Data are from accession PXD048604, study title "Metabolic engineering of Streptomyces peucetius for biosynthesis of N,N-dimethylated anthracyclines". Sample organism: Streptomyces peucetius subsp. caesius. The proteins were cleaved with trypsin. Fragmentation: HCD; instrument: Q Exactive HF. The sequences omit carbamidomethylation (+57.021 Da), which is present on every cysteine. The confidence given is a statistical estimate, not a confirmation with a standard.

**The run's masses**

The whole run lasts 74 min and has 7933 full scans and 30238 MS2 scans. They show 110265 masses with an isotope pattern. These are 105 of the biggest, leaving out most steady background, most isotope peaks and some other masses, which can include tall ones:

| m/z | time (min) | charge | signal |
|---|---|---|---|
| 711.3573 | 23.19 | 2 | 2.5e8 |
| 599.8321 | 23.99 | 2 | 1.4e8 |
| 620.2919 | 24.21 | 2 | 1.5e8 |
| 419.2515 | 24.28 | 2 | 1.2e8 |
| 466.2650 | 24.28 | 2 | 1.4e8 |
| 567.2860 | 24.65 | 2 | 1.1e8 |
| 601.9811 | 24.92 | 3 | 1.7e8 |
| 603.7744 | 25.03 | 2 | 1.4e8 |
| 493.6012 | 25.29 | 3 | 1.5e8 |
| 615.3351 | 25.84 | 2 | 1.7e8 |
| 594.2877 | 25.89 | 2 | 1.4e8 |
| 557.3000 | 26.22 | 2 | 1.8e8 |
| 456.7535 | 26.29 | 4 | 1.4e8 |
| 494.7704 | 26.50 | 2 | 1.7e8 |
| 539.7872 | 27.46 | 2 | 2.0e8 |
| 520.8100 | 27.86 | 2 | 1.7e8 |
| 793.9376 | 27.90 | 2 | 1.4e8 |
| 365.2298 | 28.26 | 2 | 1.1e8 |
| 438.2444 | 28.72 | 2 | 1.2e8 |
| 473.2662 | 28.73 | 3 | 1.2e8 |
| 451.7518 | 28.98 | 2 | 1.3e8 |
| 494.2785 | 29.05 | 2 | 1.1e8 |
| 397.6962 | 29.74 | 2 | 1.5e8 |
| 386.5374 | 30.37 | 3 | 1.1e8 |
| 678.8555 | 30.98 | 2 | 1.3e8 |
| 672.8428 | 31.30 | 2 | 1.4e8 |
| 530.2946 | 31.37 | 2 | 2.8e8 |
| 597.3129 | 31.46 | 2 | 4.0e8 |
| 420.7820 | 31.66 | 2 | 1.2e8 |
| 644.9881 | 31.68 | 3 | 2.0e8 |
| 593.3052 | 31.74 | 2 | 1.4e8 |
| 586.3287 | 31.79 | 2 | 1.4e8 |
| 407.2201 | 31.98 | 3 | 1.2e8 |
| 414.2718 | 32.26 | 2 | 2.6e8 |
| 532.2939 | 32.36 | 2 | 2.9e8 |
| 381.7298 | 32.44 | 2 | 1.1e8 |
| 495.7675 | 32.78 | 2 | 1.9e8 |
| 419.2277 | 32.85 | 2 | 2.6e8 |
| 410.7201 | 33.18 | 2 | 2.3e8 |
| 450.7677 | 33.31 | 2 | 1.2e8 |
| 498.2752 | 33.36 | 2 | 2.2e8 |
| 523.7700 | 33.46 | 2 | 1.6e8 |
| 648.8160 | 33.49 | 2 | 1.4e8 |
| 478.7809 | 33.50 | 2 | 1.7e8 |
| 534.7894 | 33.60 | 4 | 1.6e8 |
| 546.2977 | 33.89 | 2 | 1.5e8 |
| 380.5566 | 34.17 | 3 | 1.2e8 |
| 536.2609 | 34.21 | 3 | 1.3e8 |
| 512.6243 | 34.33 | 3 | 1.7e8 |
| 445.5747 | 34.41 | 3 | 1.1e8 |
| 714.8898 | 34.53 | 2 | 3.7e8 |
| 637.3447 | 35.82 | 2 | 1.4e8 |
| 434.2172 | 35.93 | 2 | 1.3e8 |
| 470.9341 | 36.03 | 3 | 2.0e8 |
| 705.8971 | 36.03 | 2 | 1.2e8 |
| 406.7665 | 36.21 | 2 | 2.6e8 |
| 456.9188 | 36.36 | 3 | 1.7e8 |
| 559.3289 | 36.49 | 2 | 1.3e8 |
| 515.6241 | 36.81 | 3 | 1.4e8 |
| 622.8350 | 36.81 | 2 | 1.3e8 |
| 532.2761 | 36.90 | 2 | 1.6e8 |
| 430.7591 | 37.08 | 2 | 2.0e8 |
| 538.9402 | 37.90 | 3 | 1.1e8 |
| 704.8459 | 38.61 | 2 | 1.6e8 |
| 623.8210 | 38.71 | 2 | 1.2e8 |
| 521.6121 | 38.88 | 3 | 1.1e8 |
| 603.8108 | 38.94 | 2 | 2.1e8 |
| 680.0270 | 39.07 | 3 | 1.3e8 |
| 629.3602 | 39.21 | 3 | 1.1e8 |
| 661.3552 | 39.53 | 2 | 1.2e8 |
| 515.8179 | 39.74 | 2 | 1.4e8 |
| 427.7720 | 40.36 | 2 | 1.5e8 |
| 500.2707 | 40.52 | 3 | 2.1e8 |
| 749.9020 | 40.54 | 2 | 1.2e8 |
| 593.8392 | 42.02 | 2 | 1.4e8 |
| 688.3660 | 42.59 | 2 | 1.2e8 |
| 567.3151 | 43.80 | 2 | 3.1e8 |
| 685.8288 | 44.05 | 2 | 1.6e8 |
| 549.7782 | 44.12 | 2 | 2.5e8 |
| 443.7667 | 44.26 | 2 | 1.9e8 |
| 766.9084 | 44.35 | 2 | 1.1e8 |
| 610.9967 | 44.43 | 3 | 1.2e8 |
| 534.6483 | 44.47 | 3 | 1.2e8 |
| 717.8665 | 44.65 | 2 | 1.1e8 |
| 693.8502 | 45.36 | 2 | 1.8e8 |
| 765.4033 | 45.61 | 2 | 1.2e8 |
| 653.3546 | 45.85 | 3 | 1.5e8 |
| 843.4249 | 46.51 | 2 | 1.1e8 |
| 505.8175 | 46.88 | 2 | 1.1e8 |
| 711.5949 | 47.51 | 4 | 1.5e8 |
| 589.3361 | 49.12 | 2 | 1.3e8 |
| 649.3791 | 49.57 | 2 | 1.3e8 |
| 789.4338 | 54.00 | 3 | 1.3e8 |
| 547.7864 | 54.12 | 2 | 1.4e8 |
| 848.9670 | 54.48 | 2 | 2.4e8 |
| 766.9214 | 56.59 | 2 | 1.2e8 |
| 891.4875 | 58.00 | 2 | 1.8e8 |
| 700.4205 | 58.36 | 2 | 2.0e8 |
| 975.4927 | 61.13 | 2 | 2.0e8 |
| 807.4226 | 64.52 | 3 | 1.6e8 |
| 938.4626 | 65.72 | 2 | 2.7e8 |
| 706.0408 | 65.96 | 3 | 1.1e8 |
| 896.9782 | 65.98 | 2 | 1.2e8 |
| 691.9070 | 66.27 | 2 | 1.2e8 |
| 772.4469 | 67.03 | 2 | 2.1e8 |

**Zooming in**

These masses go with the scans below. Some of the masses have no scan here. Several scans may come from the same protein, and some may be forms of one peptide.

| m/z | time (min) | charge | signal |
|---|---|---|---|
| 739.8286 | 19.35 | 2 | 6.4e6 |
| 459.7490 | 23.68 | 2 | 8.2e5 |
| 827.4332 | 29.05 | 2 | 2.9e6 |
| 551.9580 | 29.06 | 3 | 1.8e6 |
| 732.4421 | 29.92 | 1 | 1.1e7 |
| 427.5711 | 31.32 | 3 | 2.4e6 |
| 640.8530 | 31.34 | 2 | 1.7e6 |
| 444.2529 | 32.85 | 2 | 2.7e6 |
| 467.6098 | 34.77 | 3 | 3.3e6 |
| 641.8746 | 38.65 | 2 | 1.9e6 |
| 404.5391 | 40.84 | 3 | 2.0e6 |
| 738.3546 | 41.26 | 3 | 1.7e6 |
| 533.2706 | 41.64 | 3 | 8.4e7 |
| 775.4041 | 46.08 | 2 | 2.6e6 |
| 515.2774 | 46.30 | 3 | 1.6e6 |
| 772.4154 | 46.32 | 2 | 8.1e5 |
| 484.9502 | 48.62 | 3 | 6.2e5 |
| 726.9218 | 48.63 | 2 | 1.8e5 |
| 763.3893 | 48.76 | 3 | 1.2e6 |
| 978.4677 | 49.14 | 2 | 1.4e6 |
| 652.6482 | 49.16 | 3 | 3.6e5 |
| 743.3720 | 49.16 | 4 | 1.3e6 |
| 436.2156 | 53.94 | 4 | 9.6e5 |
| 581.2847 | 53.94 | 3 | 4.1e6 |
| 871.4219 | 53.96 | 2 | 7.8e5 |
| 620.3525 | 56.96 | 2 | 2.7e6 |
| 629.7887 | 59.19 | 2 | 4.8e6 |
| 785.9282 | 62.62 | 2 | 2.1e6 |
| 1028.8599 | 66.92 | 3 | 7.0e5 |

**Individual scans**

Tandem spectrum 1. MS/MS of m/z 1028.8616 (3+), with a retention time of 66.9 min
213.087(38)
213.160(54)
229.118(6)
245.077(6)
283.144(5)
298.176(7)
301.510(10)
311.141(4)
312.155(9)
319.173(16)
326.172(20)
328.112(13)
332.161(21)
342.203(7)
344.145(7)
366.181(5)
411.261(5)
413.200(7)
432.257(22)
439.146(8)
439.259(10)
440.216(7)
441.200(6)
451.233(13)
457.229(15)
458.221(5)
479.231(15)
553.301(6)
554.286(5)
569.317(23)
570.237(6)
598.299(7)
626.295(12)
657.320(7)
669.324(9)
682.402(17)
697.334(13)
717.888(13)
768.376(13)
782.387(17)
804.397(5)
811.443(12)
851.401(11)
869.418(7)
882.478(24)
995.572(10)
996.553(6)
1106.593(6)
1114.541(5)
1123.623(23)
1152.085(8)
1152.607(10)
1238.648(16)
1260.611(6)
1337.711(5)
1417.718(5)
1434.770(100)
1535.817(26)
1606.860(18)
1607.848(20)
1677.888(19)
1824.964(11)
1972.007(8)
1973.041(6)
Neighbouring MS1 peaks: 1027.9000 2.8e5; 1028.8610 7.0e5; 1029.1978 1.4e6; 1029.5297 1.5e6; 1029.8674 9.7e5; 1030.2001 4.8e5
Top candidate: LVEDPDLPAYFFAATPVDQLAELHLGSR (confidence 0.99)
Ions assigned: 213.087 (internal-DP) | 213.160 (b2) | 229.118 (internal-VE) | 245.077 (internal-ED) | 283.144 (internal-YF-CO) | 298.176 (internal-TPV) | 311.141 (internal-YF) | 312.155 (internal-PVD) | 319.173 (y3) | 326.172 (internal-PDL) | 328.112 (internal-DPD) | 332.161 (internal-PAY) | 342.203 (b3) | 344.145 (internal-VED) | 366.181 (internal-FFA) | 413.200 (internal-TPVD) | 432.257 (y4) | 440.216 (internal-PVDQ) | 441.200 (internal-VEDP) | 451.233 (internal-AELH) | 457.229 (b4) | 479.231 (internal-PAYF) | 553.301 (y10-H2O^2+) | 554.286 (b5) | 569.317 (y5) | 626.295 (internal-PAYFF) | 657.320 (internal-PDLPAY) | 682.402 (y6) | 697.334 (internal-PAYFFA) | 717.888 (y13^2+) | 782.387 (b7) | 811.443 (y7) | 882.478 (y8) | 995.572 (y9) | 1106.593 (y10-NH3) | 1123.623 (y10) | 1152.085 (y21^2+) | 1238.648 (y11) | 1260.611 (b11) | 1337.711 (y12) | 1434.770 (y13) | 1535.817 (y14) | 1606.860 (y15) | 1677.888 (y16) | 1824.964 (y17) | 1972.007 (y18)

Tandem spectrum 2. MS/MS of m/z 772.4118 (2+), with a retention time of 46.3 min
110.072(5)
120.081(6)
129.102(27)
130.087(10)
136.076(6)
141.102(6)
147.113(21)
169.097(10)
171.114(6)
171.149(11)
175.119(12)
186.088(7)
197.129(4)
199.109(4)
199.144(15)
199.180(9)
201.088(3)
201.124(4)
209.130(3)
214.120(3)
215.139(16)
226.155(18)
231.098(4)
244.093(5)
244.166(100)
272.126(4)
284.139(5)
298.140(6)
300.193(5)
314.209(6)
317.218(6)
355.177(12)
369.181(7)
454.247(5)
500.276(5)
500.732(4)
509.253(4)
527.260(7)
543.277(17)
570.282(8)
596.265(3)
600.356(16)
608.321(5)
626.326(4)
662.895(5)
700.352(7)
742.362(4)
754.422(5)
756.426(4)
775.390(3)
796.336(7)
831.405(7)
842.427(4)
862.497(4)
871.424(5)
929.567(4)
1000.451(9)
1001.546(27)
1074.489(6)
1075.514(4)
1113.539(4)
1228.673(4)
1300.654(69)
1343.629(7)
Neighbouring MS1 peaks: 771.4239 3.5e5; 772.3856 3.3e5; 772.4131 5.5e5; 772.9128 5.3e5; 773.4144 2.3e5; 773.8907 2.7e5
Top candidate: LLQDFLRDPSDPK (confidence 0.90)
Ions assigned: 120.081 (imm. F) | 129.102 (y1-H2O) | 130.087 (y1-NH3) | 147.113 (y1) | 199.180 (a2) | 226.155 (y2-H2O) | 244.093 (internal-QD) | 244.166 (y2) | 543.277 (y5) | 1001.546 (b8) | 1300.654 (b11)

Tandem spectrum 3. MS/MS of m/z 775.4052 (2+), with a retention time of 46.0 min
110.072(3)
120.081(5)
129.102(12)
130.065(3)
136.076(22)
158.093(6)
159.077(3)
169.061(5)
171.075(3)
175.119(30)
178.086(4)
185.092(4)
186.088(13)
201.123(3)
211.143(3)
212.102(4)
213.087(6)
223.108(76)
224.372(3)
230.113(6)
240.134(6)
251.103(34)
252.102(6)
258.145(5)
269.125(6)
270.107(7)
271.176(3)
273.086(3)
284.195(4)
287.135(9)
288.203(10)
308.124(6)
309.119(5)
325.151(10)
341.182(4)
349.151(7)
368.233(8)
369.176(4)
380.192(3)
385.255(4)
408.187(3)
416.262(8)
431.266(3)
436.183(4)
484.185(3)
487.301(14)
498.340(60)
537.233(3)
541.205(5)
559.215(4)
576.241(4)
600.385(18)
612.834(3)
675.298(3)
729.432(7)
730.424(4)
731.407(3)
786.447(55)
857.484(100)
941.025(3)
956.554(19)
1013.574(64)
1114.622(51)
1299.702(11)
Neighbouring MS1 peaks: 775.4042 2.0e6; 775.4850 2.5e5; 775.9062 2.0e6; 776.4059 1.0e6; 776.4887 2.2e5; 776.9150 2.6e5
Top candidate: SYGQTGVAGELAQLR (confidence 0.99)
Ions assigned: 136.076 (imm. Y) | 158.093 (y1-NH3) | 159.077 (internal-TG) | 175.119 (y1) | 186.088 (internal-GQ) | 212.102 (internal-QT-H2O) | 223.108 (a2) | 230.113 (internal-QT) | 240.134 (internal-TGV-H2O) | 251.103 (b2) | 258.145 (internal-TGV) | 269.125 (internal-GQT-H2O) | 271.176 (y2-NH3) | 287.135 (internal-GQT) | 288.203 (y2) | 308.124 (b3) | 349.151 (internal-YGQ) | 408.187 (a4) | 416.262 (y3) | 436.183 (b4) | 487.301 (y4) | 537.233 (b5) | 576.241 (b6-H2O) | 600.385 (y5) | 612.834 (y12-H2O^2+) | 729.432 (y6) | 786.447 (y7) | 857.484 (y8) | 956.554 (y9) | 1013.574 (y10) | 1114.622 (y11) | 1299.702 (y13)

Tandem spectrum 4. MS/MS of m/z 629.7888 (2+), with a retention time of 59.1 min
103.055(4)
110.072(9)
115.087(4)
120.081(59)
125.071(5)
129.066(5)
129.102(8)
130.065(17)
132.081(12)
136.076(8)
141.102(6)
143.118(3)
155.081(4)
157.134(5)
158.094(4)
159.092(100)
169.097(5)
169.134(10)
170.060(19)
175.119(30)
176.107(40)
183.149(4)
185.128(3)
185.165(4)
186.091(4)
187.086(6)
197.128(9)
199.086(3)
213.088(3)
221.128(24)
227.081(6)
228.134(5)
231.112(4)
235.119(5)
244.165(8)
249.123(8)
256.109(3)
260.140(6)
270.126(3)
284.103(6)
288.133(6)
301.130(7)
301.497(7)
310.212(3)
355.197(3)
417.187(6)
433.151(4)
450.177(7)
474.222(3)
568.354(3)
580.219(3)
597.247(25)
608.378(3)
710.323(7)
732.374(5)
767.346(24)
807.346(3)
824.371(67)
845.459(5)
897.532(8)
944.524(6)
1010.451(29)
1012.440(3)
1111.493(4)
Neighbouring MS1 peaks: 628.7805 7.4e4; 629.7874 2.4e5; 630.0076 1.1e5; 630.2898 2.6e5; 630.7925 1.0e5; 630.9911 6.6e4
Top candidate: FTWGGIFCDR (confidence 0.99)
Ions assigned: 120.081 (imm. F) | 158.094 (y1-NH3) | 159.092 (imm. W) | 175.119 (y1) | 221.128 (a2) | 228.134 (internal-GGI) | 231.112 (b2-H2O) | 249.123 (b2) | 260.140 (internal-TW-CO) | 270.126 (internal-TW-H2O) | 288.133 (internal-TW) | 301.130 (internal-WGG) | 417.187 (b3-H2O) | 433.151 (y3-NH3) | 450.177 (y3) | 474.222 (b4-H2O) | 580.219 (y4-NH3) | 597.247 (y4) | 710.323 (y5) | 767.346 (y6) | 807.346 (y7-NH3) | 824.371 (y7) | 1010.451 (y8) | 1111.493 (y9)

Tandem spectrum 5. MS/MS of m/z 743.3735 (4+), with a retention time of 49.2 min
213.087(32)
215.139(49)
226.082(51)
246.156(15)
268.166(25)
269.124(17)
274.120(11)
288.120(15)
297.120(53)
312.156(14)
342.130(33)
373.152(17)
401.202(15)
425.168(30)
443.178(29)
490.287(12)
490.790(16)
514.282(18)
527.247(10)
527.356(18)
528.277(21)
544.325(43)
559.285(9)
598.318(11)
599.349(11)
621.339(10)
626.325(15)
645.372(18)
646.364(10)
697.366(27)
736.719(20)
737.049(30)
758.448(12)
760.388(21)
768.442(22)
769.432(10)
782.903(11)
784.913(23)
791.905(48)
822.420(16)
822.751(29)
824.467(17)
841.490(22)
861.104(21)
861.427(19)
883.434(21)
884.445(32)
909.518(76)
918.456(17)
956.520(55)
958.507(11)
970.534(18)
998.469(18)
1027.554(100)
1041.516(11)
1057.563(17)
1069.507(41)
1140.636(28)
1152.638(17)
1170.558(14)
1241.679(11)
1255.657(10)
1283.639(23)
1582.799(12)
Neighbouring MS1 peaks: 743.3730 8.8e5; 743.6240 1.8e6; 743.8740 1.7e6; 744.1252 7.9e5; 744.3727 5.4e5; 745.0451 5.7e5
Top candidate: no peptide assigned

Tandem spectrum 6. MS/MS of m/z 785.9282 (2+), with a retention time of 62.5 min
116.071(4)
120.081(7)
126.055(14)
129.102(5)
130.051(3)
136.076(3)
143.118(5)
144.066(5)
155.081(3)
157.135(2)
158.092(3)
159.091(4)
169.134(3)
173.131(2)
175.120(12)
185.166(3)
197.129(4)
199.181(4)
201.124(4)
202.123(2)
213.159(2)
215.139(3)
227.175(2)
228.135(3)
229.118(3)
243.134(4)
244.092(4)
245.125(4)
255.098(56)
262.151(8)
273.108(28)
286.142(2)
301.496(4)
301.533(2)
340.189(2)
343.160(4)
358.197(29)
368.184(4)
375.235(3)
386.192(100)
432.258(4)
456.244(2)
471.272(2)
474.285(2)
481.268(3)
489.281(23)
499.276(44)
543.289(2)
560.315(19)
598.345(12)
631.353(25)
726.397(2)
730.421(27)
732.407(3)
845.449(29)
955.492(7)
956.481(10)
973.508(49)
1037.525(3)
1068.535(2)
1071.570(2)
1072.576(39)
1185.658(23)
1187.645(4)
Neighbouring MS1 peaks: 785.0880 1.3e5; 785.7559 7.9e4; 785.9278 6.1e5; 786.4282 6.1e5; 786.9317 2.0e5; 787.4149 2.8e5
Top candidate: [+42.0106]-TEILVQDVAAGGISR (confidence 0.99)
Ions assigned: 116.071 (a1) | 144.066 (b1) | 158.092 (y1-NH3) | 173.131 (internal-IS-CO) | 175.120 (y1) | 185.166 (internal-LV-CO) | 199.181 (internal-IL-CO) | 201.124 (internal-IS) | 213.159 (internal-LV) | 215.139 (internal-EI-CO) | 227.175 (internal-IL) | 228.135 (internal-VQ) | 243.134 (internal-EI) | 244.092 (internal-QD) | 245.125 (y2-NH3) | 255.098 (b2-H2O) | 262.151 (y2) | 273.108 (b2) | 286.142 (internal-DVA) | 343.160 (internal-VQD) | 358.197 (a3) | 368.184 (b3-H2O) | 375.235 (y3) | 386.192 (b3) | 432.258 (y4) | 456.244 (internal-LVQD) | 471.272 (y5-H2O) | 481.268 (b4-H2O) | 489.281 (y5) | 499.276 (b4) | 543.289 (y6-NH3) | 560.315 (y6) | 598.345 (b5) | 631.353 (y7) | 726.397 (b6) | 730.421 (y8) | 845.449 (y9) | 955.492 (y10-H2O) | 956.481 (y10-NH3) | 973.508 (y10) | 1072.576 (y11) | 1185.658 (y12)

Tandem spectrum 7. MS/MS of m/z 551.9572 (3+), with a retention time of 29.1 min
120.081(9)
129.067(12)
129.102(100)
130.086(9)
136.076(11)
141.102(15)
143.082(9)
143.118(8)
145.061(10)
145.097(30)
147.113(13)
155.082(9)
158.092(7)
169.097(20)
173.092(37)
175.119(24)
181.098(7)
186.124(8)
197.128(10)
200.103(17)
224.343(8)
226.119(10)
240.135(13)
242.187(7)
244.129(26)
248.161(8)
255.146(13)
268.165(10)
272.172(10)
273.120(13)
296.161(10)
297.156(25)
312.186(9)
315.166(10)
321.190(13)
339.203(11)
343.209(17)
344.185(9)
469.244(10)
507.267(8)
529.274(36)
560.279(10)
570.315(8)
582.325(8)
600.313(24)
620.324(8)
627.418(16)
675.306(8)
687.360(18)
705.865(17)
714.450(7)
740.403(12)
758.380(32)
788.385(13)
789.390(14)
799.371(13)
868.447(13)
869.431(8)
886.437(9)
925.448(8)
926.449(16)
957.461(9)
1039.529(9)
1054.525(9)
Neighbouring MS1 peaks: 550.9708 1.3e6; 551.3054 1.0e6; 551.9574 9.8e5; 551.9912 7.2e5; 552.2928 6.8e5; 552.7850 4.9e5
Top candidate: TAAALTAPAQGTAGEAPR (confidence 0.99)
Ions assigned: 145.097 (a2) | 155.082 (b2-H2O) | 158.092 (y1-NH3) | 173.092 (b2) | 175.119 (y1) | 226.119 (b3-H2O) | 240.135 (internal-APA) | 244.129 (b3) | 255.146 (y2-NH3) | 272.172 (y2) | 297.156 (b4-H2O) | 315.166 (b4) | 343.209 (y3) | 529.274 (y5) | 582.325 (b7-H2O) | 600.313 (y6) | 705.865 (y15^2+) | 758.380 (y8) | 886.437 (y9) | 1054.525 (y11)
Likely interfering peptide: LKSGQVLHLDEANAR [z=3] - 242.187 (b2) | 560.279 (y5) | 675.306 (y6) | 788.385 (y7) | 925.448 (y8)

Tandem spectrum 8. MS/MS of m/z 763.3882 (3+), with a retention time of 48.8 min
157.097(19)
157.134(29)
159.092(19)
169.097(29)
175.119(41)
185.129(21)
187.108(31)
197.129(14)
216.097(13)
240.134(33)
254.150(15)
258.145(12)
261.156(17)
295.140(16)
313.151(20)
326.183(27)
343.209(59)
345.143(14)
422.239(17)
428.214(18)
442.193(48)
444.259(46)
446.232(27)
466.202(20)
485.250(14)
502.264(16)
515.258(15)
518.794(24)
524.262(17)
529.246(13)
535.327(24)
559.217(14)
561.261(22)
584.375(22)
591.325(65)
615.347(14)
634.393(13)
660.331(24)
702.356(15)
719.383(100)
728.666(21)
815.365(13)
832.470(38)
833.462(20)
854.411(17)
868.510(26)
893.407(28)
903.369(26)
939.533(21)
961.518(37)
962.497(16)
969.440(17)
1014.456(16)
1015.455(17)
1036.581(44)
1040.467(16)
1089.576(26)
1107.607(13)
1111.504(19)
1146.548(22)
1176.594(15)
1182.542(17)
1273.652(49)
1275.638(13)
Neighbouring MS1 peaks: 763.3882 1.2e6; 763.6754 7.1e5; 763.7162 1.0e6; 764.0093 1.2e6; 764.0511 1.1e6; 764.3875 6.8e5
Top candidate: no confident match

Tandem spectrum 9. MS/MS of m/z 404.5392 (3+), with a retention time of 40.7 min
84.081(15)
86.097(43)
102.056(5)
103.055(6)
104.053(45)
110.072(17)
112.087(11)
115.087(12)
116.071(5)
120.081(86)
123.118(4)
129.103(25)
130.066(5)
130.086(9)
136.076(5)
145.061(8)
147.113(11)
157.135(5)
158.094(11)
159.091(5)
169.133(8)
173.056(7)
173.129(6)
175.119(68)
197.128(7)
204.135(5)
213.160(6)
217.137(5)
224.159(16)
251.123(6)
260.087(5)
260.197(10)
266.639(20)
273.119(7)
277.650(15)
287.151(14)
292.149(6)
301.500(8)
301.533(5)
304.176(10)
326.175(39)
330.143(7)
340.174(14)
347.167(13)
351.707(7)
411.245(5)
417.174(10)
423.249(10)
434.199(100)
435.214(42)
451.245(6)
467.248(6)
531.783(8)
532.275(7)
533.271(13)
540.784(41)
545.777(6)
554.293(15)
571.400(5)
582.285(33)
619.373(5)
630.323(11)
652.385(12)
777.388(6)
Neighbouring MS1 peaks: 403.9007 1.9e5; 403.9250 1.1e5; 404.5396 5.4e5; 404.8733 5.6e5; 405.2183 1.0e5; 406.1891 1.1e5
Top candidate: MFRFPVSGDR (confidence 0.99)
Ions assigned: 104.053 (imm. M) | 112.087 (imm. R-NH3) | 120.081 (imm. F) | 145.061 (internal-SG) | 158.094 (y1-NH3) | 169.133 (internal-PV-CO) | 173.056 (internal-GD) | 175.119 (y1) | 197.128 (internal-PV) | 251.123 (a2) | 260.087 (internal-SGD) | 273.119 (y2-NH3) | 304.176 (internal-FR) | 330.143 (y3-NH3) | 340.174 (b5^2+) | 347.167 (y3) | 417.174 (y4-NH3) | 434.199 (y4) | 435.214 (b3) | 451.245 (internal-FRF) | 467.248 (y8^2+) | 531.783 (y9-H2O^2+) | 532.275 (y9-NH3^2+) | 533.271 (y5) | 540.784 (y9^2+) | 554.293 (a4) | 582.285 (b4) | 630.323 (y6) | 777.388 (y7)

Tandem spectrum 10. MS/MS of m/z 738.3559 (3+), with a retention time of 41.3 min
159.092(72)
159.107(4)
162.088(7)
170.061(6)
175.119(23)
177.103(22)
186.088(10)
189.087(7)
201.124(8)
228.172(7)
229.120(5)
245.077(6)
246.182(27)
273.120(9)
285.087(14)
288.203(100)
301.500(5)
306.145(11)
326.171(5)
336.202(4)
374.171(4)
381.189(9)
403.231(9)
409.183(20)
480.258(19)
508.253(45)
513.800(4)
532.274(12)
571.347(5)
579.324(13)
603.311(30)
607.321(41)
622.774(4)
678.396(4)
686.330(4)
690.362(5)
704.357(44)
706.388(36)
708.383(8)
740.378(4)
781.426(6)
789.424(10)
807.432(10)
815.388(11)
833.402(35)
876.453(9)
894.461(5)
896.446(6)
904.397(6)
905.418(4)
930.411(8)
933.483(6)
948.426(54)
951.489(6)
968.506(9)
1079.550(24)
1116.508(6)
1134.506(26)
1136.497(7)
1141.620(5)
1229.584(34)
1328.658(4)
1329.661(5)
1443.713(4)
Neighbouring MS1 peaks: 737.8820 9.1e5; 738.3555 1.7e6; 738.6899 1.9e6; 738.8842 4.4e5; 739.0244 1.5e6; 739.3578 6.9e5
Top candidate: VGDHVVVTSGQWDETAEDIR (confidence 0.99)
Ions assigned: 159.092 (imm. W) | 175.119 (y1) | 186.088 (internal-GQ) | 189.087 (internal-TS) | 201.124 (internal-VT) | 229.120 (internal-DI) | 245.077 (internal-DE) | 273.120 (internal-SGQ) | 288.203 (y2) | 336.202 (internal-HVV) | 381.189 (a4) | 403.231 (y3) | 409.183 (b4) | 480.258 (a5) | 508.253 (b5) | 532.274 (y4) | 579.324 (a6) | 603.311 (y5) | 607.321 (b6) | 678.396 (a7) | 704.357 (y6) | 706.388 (b7) | 789.424 (b8-H2O) | 807.432 (b8) | 815.388 (y7-H2O) | 833.402 (y7) | 876.453 (b9-H2O) | 894.461 (b9) | 930.411 (y8-H2O) | 933.483 (b10-H2O) | 948.426 (y8) | 951.489 (b10) | 1079.550 (b11) | 1134.506 (y9)

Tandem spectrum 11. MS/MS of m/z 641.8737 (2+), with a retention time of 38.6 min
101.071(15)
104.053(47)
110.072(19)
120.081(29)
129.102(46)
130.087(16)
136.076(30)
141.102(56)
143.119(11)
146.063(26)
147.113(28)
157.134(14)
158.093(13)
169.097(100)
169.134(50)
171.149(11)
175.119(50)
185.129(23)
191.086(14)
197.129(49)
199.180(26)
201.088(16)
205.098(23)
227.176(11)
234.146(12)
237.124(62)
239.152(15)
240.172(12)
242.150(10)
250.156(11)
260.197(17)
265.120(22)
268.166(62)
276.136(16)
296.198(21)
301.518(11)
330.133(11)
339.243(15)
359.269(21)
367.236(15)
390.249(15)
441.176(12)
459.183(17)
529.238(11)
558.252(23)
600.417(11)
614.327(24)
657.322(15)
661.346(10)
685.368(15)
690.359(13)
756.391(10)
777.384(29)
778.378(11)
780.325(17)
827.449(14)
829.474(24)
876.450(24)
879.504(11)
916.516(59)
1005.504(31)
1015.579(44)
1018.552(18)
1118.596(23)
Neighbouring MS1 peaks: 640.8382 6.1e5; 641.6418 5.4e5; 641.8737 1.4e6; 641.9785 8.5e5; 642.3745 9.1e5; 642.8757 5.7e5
Top candidate: APVVSGGDAAVVLK (confidence 0.99)
Ions assigned: 129.102 (y1-H2O) | 130.087 (y1-NH3) | 141.102 (a2) | 147.113 (y1) | 169.097 (b2) | 240.172 (a3) | 242.150 (internal-AAV) | 250.156 (b3-H2O) | 260.197 (y2) | 268.166 (b3) | 296.198 (internal-PVV) | 359.269 (y3) | 367.236 (b4) | 600.417 (y6) | 829.474 (y9) | 916.516 (y10) | 1015.579 (y11)
Likely interfering peptide: MSGSAEEILEVSGQDSKR [z=3] - 175.119 (y1) | 390.249 (y3) | 690.359 (y6) | 777.384 (y7) | 876.450 (y8) | 1005.504 (y9)

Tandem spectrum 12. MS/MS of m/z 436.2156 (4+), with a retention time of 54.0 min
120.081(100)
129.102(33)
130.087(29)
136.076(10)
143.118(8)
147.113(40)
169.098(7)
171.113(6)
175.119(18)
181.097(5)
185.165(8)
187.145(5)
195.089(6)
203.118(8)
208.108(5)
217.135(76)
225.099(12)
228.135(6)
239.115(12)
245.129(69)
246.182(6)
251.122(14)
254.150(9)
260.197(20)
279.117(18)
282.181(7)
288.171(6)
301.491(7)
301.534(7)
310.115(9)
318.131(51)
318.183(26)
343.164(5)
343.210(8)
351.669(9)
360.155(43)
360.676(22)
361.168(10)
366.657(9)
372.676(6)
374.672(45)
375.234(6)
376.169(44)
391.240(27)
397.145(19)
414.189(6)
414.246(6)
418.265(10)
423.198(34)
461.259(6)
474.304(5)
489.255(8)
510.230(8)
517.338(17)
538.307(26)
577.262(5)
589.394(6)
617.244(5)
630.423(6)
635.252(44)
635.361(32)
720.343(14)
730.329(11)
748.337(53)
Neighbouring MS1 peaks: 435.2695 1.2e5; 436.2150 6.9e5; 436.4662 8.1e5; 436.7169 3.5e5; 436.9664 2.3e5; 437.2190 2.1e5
Top candidate: THSHGDLPFDPFMIK (confidence 0.99)
Ions assigned: 120.081 (imm. F) | 129.102 (y1-H2O) | 130.087 (y1-NH3) | 147.113 (y1) | 195.089 (internal-HG) | 217.135 (internal-PF-CO) | 225.099 (internal-HS) | 239.115 (b2) | 245.129 (internal-PF) | 251.122 (internal-FM-CO) | 260.197 (y2) | 279.117 (internal-FM) | 310.115 (internal-HGD) | 318.131 (b6^2+) | 318.183 (y5^2+) | 360.155 (internal-PFD) | 374.672 (b7^2+) | 376.169 (internal-PFM) | 391.240 (y3) | 397.145 (internal-SHGD) | 414.189 (b8-H2O^2+) | 423.198 (b8^2+) | 489.255 (internal-PFMI) | 538.307 (y4) | 617.244 (b6-H2O) | 635.252 (b6) | 635.361 (y5) | 720.343 (a7) | 730.329 (b7-H2O) | 748.337 (b7)
Likely interfering peptide: YAGIGDVIVATVK [z=3] - 246.182 (y2) | 418.265 (y4) | 517.338 (y5) | 577.262 (b6) | 630.423 (y6)

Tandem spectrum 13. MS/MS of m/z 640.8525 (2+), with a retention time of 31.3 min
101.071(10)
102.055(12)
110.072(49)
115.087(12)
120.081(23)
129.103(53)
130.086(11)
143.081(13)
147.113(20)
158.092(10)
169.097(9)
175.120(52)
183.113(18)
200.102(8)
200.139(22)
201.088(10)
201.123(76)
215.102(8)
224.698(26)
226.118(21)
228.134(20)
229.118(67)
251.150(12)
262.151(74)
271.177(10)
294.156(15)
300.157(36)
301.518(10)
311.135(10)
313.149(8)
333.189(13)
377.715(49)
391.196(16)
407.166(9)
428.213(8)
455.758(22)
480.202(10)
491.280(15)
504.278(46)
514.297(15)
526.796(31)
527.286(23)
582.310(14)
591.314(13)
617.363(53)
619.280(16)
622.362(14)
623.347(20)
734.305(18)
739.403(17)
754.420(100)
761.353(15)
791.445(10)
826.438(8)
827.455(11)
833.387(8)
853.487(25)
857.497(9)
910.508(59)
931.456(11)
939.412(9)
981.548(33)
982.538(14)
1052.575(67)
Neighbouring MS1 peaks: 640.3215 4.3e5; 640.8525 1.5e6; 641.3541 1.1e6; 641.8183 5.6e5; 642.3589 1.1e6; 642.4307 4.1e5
Top candidate: VEAAGVHIIESR (confidence 0.99)
Ions assigned: 102.055 (imm. E) | 110.072 (imm. H) | 115.087 (internal-AA-CO) | 143.081 (internal-AA) | 158.092 (y1-NH3) | 175.120 (y1) | 200.102 (internal-AAG) | 201.088 (internal-EA) | 201.123 (a2) | 228.134 (internal-AGV) | 229.118 (b2) | 251.150 (internal-HI) | 262.151 (y2) | 294.156 (internal-GVH) | 300.157 (b3) | 377.715 (y6^2+) | 391.196 (y3) | 428.213 (b5) | 455.758 (y8^2+) | 491.280 (y9^2+) | 504.278 (y4) | 526.796 (y10^2+) | 527.286 (b6) | 582.310 (y11-H2O^2+) | 591.314 (y11^2+) | 617.363 (y5) | 754.420 (y6) | 853.487 (y7) | 910.508 (y8) | 981.548 (y9) | 1052.575 (y10)

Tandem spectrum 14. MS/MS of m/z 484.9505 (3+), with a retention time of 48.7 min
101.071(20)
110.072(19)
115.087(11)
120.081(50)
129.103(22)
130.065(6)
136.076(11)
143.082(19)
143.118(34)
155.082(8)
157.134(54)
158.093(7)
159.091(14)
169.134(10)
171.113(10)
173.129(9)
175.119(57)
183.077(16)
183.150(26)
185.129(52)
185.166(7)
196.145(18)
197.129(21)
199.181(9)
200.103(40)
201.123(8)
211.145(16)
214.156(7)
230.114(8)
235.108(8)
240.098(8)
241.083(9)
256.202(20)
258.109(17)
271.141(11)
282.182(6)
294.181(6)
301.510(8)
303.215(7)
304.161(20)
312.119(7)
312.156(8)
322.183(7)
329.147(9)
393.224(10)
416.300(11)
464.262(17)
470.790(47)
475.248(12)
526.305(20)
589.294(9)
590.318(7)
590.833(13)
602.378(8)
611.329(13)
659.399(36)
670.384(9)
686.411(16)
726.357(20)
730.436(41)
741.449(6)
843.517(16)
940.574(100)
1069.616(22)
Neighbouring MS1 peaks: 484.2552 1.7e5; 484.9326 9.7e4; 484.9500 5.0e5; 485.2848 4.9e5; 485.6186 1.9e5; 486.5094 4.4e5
Top candidate: IAAQEPLAGWLKR (confidence 0.99)
Ions assigned: 101.071 (imm. Q) | 115.087 (internal-AA-CO) | 143.082 (internal-AA) | 157.134 (a2) | 158.093 (y1-NH3) | 159.091 (imm. W) | 175.119 (y1) | 183.150 (internal-PL-CO) | 185.129 (b2) | 200.103 (internal-AQ) | 211.145 (internal-PL) | 230.114 (internal-QE-CO) | 240.098 (internal-QE-H2O) | 258.109 (internal-QE) | 271.141 (internal-AAQ) | 282.182 (internal-PLA) | 303.215 (y2) | 329.147 (internal-AQE) | 416.300 (y3) | 470.790 (y8^2+) | 526.305 (y9-H2O^2+) | 590.833 (y10-NH3^2+) | 602.378 (y4) | 659.399 (y5) | 670.384 (y12^2+) | 730.436 (y6) | 843.517 (y7) | 940.574 (y8) | 1069.616 (y9)
Likely interfering peptide: QLDFAAFR [z=2] - 393.224 (y3) | 464.262 (y4) | 611.329 (y5) | 726.357 (y6)

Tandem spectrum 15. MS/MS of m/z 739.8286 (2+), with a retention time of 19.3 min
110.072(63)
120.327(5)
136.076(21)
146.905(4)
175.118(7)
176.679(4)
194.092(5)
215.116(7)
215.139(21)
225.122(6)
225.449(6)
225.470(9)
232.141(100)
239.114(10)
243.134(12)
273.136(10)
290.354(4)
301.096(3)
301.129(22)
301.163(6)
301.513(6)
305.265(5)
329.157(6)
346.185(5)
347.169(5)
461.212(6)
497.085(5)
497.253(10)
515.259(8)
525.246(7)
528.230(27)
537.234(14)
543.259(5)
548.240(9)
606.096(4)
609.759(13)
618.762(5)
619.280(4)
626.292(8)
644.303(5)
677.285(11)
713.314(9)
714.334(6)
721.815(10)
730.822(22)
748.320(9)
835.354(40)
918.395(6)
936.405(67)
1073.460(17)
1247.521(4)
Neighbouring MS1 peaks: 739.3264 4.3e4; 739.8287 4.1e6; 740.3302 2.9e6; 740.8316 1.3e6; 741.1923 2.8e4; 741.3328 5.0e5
Top candidate: unidentified

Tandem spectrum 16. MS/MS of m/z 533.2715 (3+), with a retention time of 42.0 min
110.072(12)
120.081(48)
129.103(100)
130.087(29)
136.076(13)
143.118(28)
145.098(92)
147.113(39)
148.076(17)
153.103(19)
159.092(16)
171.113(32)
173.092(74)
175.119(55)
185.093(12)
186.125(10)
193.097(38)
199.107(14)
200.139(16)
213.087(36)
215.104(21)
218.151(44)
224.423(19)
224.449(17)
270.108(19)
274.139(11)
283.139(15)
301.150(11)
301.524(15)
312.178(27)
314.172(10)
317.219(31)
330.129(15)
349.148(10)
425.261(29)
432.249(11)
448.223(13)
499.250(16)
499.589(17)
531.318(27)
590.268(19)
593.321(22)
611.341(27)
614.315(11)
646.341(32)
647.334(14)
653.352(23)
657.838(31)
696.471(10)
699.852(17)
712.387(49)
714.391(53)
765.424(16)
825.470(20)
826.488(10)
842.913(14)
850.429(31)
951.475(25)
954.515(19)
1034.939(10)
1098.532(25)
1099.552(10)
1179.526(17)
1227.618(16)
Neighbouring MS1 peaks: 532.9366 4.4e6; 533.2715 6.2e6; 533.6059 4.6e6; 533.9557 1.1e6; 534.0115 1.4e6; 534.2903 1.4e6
Top candidate: TPDGKFTGFDVDVAK via the M+1 peak (confidence 0.65) or TATPDGTEITWLHR (confidence 0.25)
More than one peptide fits the precursor and some of the fragments.
Ions assigned for the leading candidate: 120.081 (imm. F) | 129.103 (y1-H2O) | 130.087 (y1-NH3) | 147.113 (y1) | 171.113 (a2) | 199.107 (b2) | 200.139 (y2-H2O) | 218.151 (y2) | 270.108 (internal-PDG) | 301.150 (internal-DGK) | 314.172 (internal-VDV) | 317.219 (y3) | 330.129 (internal-DVD) | 432.249 (y4) | 448.223 (internal-DGKF) | 499.250 (b5) | 531.318 (y5) | 646.341 (y6) | 699.852 (y13^2+) | 850.429 (y8) | 951.475 (b9) | 1098.532 (y10)

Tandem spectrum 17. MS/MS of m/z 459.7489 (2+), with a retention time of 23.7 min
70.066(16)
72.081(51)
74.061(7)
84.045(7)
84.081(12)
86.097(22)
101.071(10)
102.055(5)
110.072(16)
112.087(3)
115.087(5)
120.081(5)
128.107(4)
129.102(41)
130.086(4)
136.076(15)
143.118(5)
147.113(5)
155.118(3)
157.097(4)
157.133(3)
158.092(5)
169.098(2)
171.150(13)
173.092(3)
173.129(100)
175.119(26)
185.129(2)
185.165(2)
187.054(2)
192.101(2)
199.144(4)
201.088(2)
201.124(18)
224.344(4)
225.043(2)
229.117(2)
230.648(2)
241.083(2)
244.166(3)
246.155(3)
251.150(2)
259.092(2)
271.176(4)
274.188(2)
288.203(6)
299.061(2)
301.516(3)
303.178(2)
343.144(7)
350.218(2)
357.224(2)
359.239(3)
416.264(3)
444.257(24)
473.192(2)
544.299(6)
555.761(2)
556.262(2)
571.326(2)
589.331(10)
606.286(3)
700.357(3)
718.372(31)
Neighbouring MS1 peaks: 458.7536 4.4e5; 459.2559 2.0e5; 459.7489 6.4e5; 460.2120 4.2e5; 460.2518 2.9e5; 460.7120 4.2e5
Top candidate: TVEETALR (confidence 0.95)
Ions assigned: 72.081 (imm. V) | 74.061 (a1) | 84.045 (imm. E-H2O) | 86.097 (imm. L/I) | 102.055 (imm. E) | 112.087 (imm. R-NH3) | 157.133 (internal-AL-CO) | 158.092 (y1-NH3) | 173.092 (internal-TA) | 173.129 (a2) | 175.119 (y1) | 185.129 (internal-AL) | 201.124 (b2) | 229.117 (internal-VE) | 230.648 (y4^2+) | 241.083 (internal-EE-H2O) | 259.092 (internal-EE) | 271.176 (y2-NH3) | 288.203 (y2) | 359.239 (y3) | 571.326 (y5-H2O) | 589.331 (y5) | 700.357 (y6-H2O) | 718.372 (y6)

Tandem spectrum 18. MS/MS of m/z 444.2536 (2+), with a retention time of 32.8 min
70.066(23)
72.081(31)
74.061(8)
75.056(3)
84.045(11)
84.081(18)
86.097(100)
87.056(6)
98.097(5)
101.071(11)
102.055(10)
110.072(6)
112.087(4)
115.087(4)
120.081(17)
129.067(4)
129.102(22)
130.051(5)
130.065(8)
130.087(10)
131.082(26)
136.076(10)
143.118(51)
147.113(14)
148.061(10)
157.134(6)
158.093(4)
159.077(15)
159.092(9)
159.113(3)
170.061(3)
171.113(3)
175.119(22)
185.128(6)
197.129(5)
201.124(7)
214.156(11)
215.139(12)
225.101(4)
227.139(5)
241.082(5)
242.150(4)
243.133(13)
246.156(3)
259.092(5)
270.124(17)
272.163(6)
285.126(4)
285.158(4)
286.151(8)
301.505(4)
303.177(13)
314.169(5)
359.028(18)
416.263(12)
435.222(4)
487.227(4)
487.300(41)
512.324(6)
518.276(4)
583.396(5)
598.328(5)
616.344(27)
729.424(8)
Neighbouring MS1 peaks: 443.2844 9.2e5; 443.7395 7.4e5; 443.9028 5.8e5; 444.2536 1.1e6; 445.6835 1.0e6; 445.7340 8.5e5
Top candidate: SALEALGAR (confidence 0.99)
Ions assigned: 84.045 (imm. E-H2O) | 86.097 (imm. L/I) | 102.055 (imm. E) | 112.087 (imm. R-NH3) | 131.082 (a2) | 158.093 (y1-NH3) | 159.077 (b2) | 175.119 (y1) | 242.150 (internal-ALG) | 246.156 (y2) | 272.163 (b3) | 286.151 (y3-NH3) | 303.177 (y3) | 314.169 (internal-ALE) | 416.263 (y4) | 487.300 (y5) | 598.328 (y6-H2O) | 616.344 (y6) | 729.424 (y7)

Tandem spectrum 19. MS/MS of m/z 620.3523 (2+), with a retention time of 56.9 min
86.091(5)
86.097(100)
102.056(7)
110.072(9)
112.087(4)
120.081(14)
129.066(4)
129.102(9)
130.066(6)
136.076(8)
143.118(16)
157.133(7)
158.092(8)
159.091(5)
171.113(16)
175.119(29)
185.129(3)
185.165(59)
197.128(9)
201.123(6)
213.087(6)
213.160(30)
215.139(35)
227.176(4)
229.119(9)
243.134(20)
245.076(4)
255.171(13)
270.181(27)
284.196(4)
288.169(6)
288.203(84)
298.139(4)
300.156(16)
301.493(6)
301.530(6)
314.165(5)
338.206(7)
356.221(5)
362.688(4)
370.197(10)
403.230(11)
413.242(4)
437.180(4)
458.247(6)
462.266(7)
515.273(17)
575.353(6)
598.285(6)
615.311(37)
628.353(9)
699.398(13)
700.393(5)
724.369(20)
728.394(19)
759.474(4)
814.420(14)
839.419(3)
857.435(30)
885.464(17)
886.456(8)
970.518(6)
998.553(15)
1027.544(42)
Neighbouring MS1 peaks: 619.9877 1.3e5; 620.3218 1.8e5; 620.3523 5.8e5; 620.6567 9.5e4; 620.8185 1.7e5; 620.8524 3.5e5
Top candidate: VLGLELPDDIR (confidence 0.99)
Ions assigned: 86.097 (imm. L/I) | 102.056 (imm. E) | 112.087 (imm. R-NH3) | 143.118 (internal-LG-CO) | 158.092 (y1-NH3) | 171.113 (internal-LG) | 175.119 (y1) | 185.165 (a2) | 201.123 (internal-DI-CO) | 213.087 (internal-PD) | 213.160 (b2) | 215.139 (internal-LE-CO) | 229.119 (internal-DI) | 243.134 (internal-LE) | 270.181 (b3) | 284.196 (internal-LGL) | 288.203 (y2) | 300.156 (internal-GLE) | 338.206 (internal-LEL-H2O) | 356.221 (internal-LEL) | 403.230 (y3) | 413.242 (internal-LGLE) | 598.285 (y5-NH3) | 615.311 (y5) | 728.394 (y6) | 839.419 (y7-H2O) | 857.435 (y7) | 970.518 (y8) | 1027.544 (y9)

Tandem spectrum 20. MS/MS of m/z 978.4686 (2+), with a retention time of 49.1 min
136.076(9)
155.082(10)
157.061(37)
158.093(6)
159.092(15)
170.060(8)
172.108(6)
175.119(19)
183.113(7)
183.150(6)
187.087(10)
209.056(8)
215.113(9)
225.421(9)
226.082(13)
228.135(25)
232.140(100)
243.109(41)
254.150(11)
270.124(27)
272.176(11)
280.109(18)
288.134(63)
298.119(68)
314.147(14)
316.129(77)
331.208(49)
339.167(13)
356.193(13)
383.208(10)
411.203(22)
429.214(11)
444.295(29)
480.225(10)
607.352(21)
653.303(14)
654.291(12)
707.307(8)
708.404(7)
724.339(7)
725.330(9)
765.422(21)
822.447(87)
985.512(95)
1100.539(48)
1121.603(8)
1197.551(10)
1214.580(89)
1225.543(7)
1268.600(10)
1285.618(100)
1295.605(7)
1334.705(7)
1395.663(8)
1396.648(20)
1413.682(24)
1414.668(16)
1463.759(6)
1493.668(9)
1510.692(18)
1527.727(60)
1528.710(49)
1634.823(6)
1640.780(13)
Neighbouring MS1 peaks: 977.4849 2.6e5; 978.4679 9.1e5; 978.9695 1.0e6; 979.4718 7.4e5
Top candidate: EWINQANDYGGTYLVGR (confidence 0.99)
Ions assigned: 136.076 (imm. Y) | 158.093 (y1-NH3) | 159.092 (imm. W) | 175.119 (y1) | 215.113 (y2-NH3) | 228.135 (internal-IN) | 232.140 (y2) | 243.109 (internal-NQ) | 288.134 (a2) | 298.119 (b2-H2O) | 314.147 (internal-NQA) | 316.129 (b2) | 331.208 (y3) | 356.193 (internal-INQ) | 411.203 (b3-H2O) | 429.214 (b3) | 444.295 (y4) | 607.352 (y5) | 653.303 (b5-H2O) | 654.291 (b5-NH3) | 708.404 (y6) | 724.339 (b6-H2O) | 725.330 (b6-NH3) | 765.422 (y7) | 822.447 (y8) | 985.512 (y9) | 1100.539 (y10) | 1197.551 (y11-NH3) | 1214.580 (y11) | 1268.600 (y12-NH3) | 1285.618 (y12) | 1395.663 (y13-H2O) | 1396.648 (y13-NH3) | 1413.682 (y13) | 1510.692 (y14-NH3) | 1527.727 (y14)

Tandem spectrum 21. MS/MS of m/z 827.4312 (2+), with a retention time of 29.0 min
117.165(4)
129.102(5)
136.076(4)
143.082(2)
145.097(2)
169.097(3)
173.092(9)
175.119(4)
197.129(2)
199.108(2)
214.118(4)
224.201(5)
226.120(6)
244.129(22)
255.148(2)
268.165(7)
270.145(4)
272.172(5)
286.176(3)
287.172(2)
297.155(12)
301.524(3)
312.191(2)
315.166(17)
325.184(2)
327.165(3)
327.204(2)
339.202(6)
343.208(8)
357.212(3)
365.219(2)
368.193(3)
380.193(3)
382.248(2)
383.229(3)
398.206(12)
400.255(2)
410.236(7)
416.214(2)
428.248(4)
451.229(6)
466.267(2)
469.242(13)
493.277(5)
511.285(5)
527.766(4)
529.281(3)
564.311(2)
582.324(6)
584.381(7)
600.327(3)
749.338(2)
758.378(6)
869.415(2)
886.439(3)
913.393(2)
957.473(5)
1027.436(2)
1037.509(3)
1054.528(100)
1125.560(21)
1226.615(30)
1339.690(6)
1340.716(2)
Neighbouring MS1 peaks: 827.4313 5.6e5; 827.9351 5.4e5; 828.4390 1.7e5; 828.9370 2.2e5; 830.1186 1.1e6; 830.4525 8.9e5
The same neutral mass as scan 7, at another charge and at about the same time. The peaks in common include that scan's b3, b4, y1, y2, y3, y8, y9 and y11.
Top candidate: TAAALTAPAQGTAGEAPR (confidence 0.99)
Ions assigned: 143.082 (internal-AA) | 145.097 (a2) | 169.097 (internal-AP) | 173.092 (b2) | 175.119 (y1) | 214.118 (internal-AAA) | 226.120 (b3-H2O) | 244.129 (b3) | 255.148 (y2-NH3) | 268.165 (internal-ALT-H2O) | 270.145 (internal-TAP) | 272.172 (y2) | 286.176 (internal-ALT) | 287.172 (a4) | 297.155 (b4-H2O) | 315.166 (b4) | 327.204 (internal-AAAL) | 343.208 (y3) | 357.212 (internal-AALT) | 368.193 (internal-APAQ) | 383.229 (internal-LTAP) | 400.255 (a5) | 410.236 (b5-H2O) | 428.248 (b5) | 511.285 (b6-H2O) | 527.766 (y11^2+) | 582.324 (b7-H2O) | 600.327 (b7) | 758.378 (y8) | 869.415 (y9-NH3) | 886.439 (y9) | 957.473 (y10) | 1054.528 (y11) | 1125.560 (y12) | 1226.615 (y13) | 1339.690 (y14)

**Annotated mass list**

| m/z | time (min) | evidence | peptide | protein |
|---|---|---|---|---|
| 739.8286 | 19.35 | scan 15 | unlabelled | - |
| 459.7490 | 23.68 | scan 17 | TVEETALR | Secreted protein (A0ABY6IHJ2) |
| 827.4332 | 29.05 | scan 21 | TAAALTAPAQGTAGEAPR | - |
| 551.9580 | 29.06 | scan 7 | TAAALTAPAQGTAGEAPR | - |
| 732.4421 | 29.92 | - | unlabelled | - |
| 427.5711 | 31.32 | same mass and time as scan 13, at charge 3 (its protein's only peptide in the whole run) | VEAAGVHIIESR | SPFH domain-containing protein (A0ABY6II18) (rests on one peptide) |
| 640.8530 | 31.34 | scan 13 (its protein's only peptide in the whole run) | VEAAGVHIIESR | SPFH domain-containing protein (A0ABY6II18) (rests on one peptide) |
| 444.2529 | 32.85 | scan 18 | SALEALGAR | - |
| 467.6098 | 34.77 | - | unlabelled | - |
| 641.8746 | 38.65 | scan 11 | APVVSGGDAAVVLK | ABC transporter substrate-binding protein (A0ABY6IDS2) |
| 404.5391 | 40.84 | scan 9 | MFRFPVSGDR | DUF6421 family protein (A0ABY6I411) |
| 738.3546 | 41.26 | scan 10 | VGDHVVVTSGQWDETAEDIR | - |
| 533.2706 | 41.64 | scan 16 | TPDGKFTGFDVDVAK via the M+1 peak (uncertain) | - |
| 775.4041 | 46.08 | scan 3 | SYGQTGVAGELAQLR | Secreted protein (A0ABY6IHJ2) |
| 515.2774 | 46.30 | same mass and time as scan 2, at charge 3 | LLQDFLRDPSDPK | ABC transporter substrate-binding protein (A0ABY6IDS2) |
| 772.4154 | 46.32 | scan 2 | LLQDFLRDPSDPK | ABC transporter substrate-binding protein (A0ABY6IDS2) |
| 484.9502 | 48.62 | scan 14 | IAAQEPLAGWLKR | - |
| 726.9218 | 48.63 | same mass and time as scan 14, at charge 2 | IAAQEPLAGWLKR | - |
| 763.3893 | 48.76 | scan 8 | unlabelled | - |
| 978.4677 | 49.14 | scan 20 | EWINQANDYGGTYLVGR | - |
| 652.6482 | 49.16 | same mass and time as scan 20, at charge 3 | EWINQANDYGGTYLVGR | - |
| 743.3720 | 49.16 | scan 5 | unlabelled | - |
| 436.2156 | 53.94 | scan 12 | THSHGDLPFDPFMIK | DUF6421 family protein (A0ABY6I411) |
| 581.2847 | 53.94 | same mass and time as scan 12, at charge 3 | THSHGDLPFDPFMIK | DUF6421 family protein (A0ABY6I411) |
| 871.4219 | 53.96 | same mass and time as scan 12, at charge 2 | THSHGDLPFDPFMIK | DUF6421 family protein (A0ABY6I411) |
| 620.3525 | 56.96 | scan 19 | VLGLELPDDIR | DUF6421 family protein (A0ABY6I411) |
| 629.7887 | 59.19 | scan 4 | FTWGGIFCDR | DUF6421 family protein (A0ABY6I411) |
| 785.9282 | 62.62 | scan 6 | [+42.0106]-TEILVQDVAAGGISR | DUF6421 family protein (A0ABY6I411) |
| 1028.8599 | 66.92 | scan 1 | LVEDPDLPAYFFAATPVDQLAELHLGSR | - |

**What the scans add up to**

- Scans 2 and 11: 2 peptides of ABC transporter substrate-binding protein (OGH68_29310, A0ABY6IDS2). These scans cover residues 319-332 and 416-428 of its 444 residues.
- Scans 3 and 17: 2 peptides of Secreted protein (OGH68_11655, A0ABY6IHJ2). These scans cover residues 44-51 and 54-68 of its 255 residues.
- Scans 4, 6, 9, 12 and 19: 5 peptides of DUF6421 family protein (OGH68_04270, A0ABY6I411). These scans cover residues 2-16, 199-208, 223-233, 256-270 and 316-325 of its 465 residues.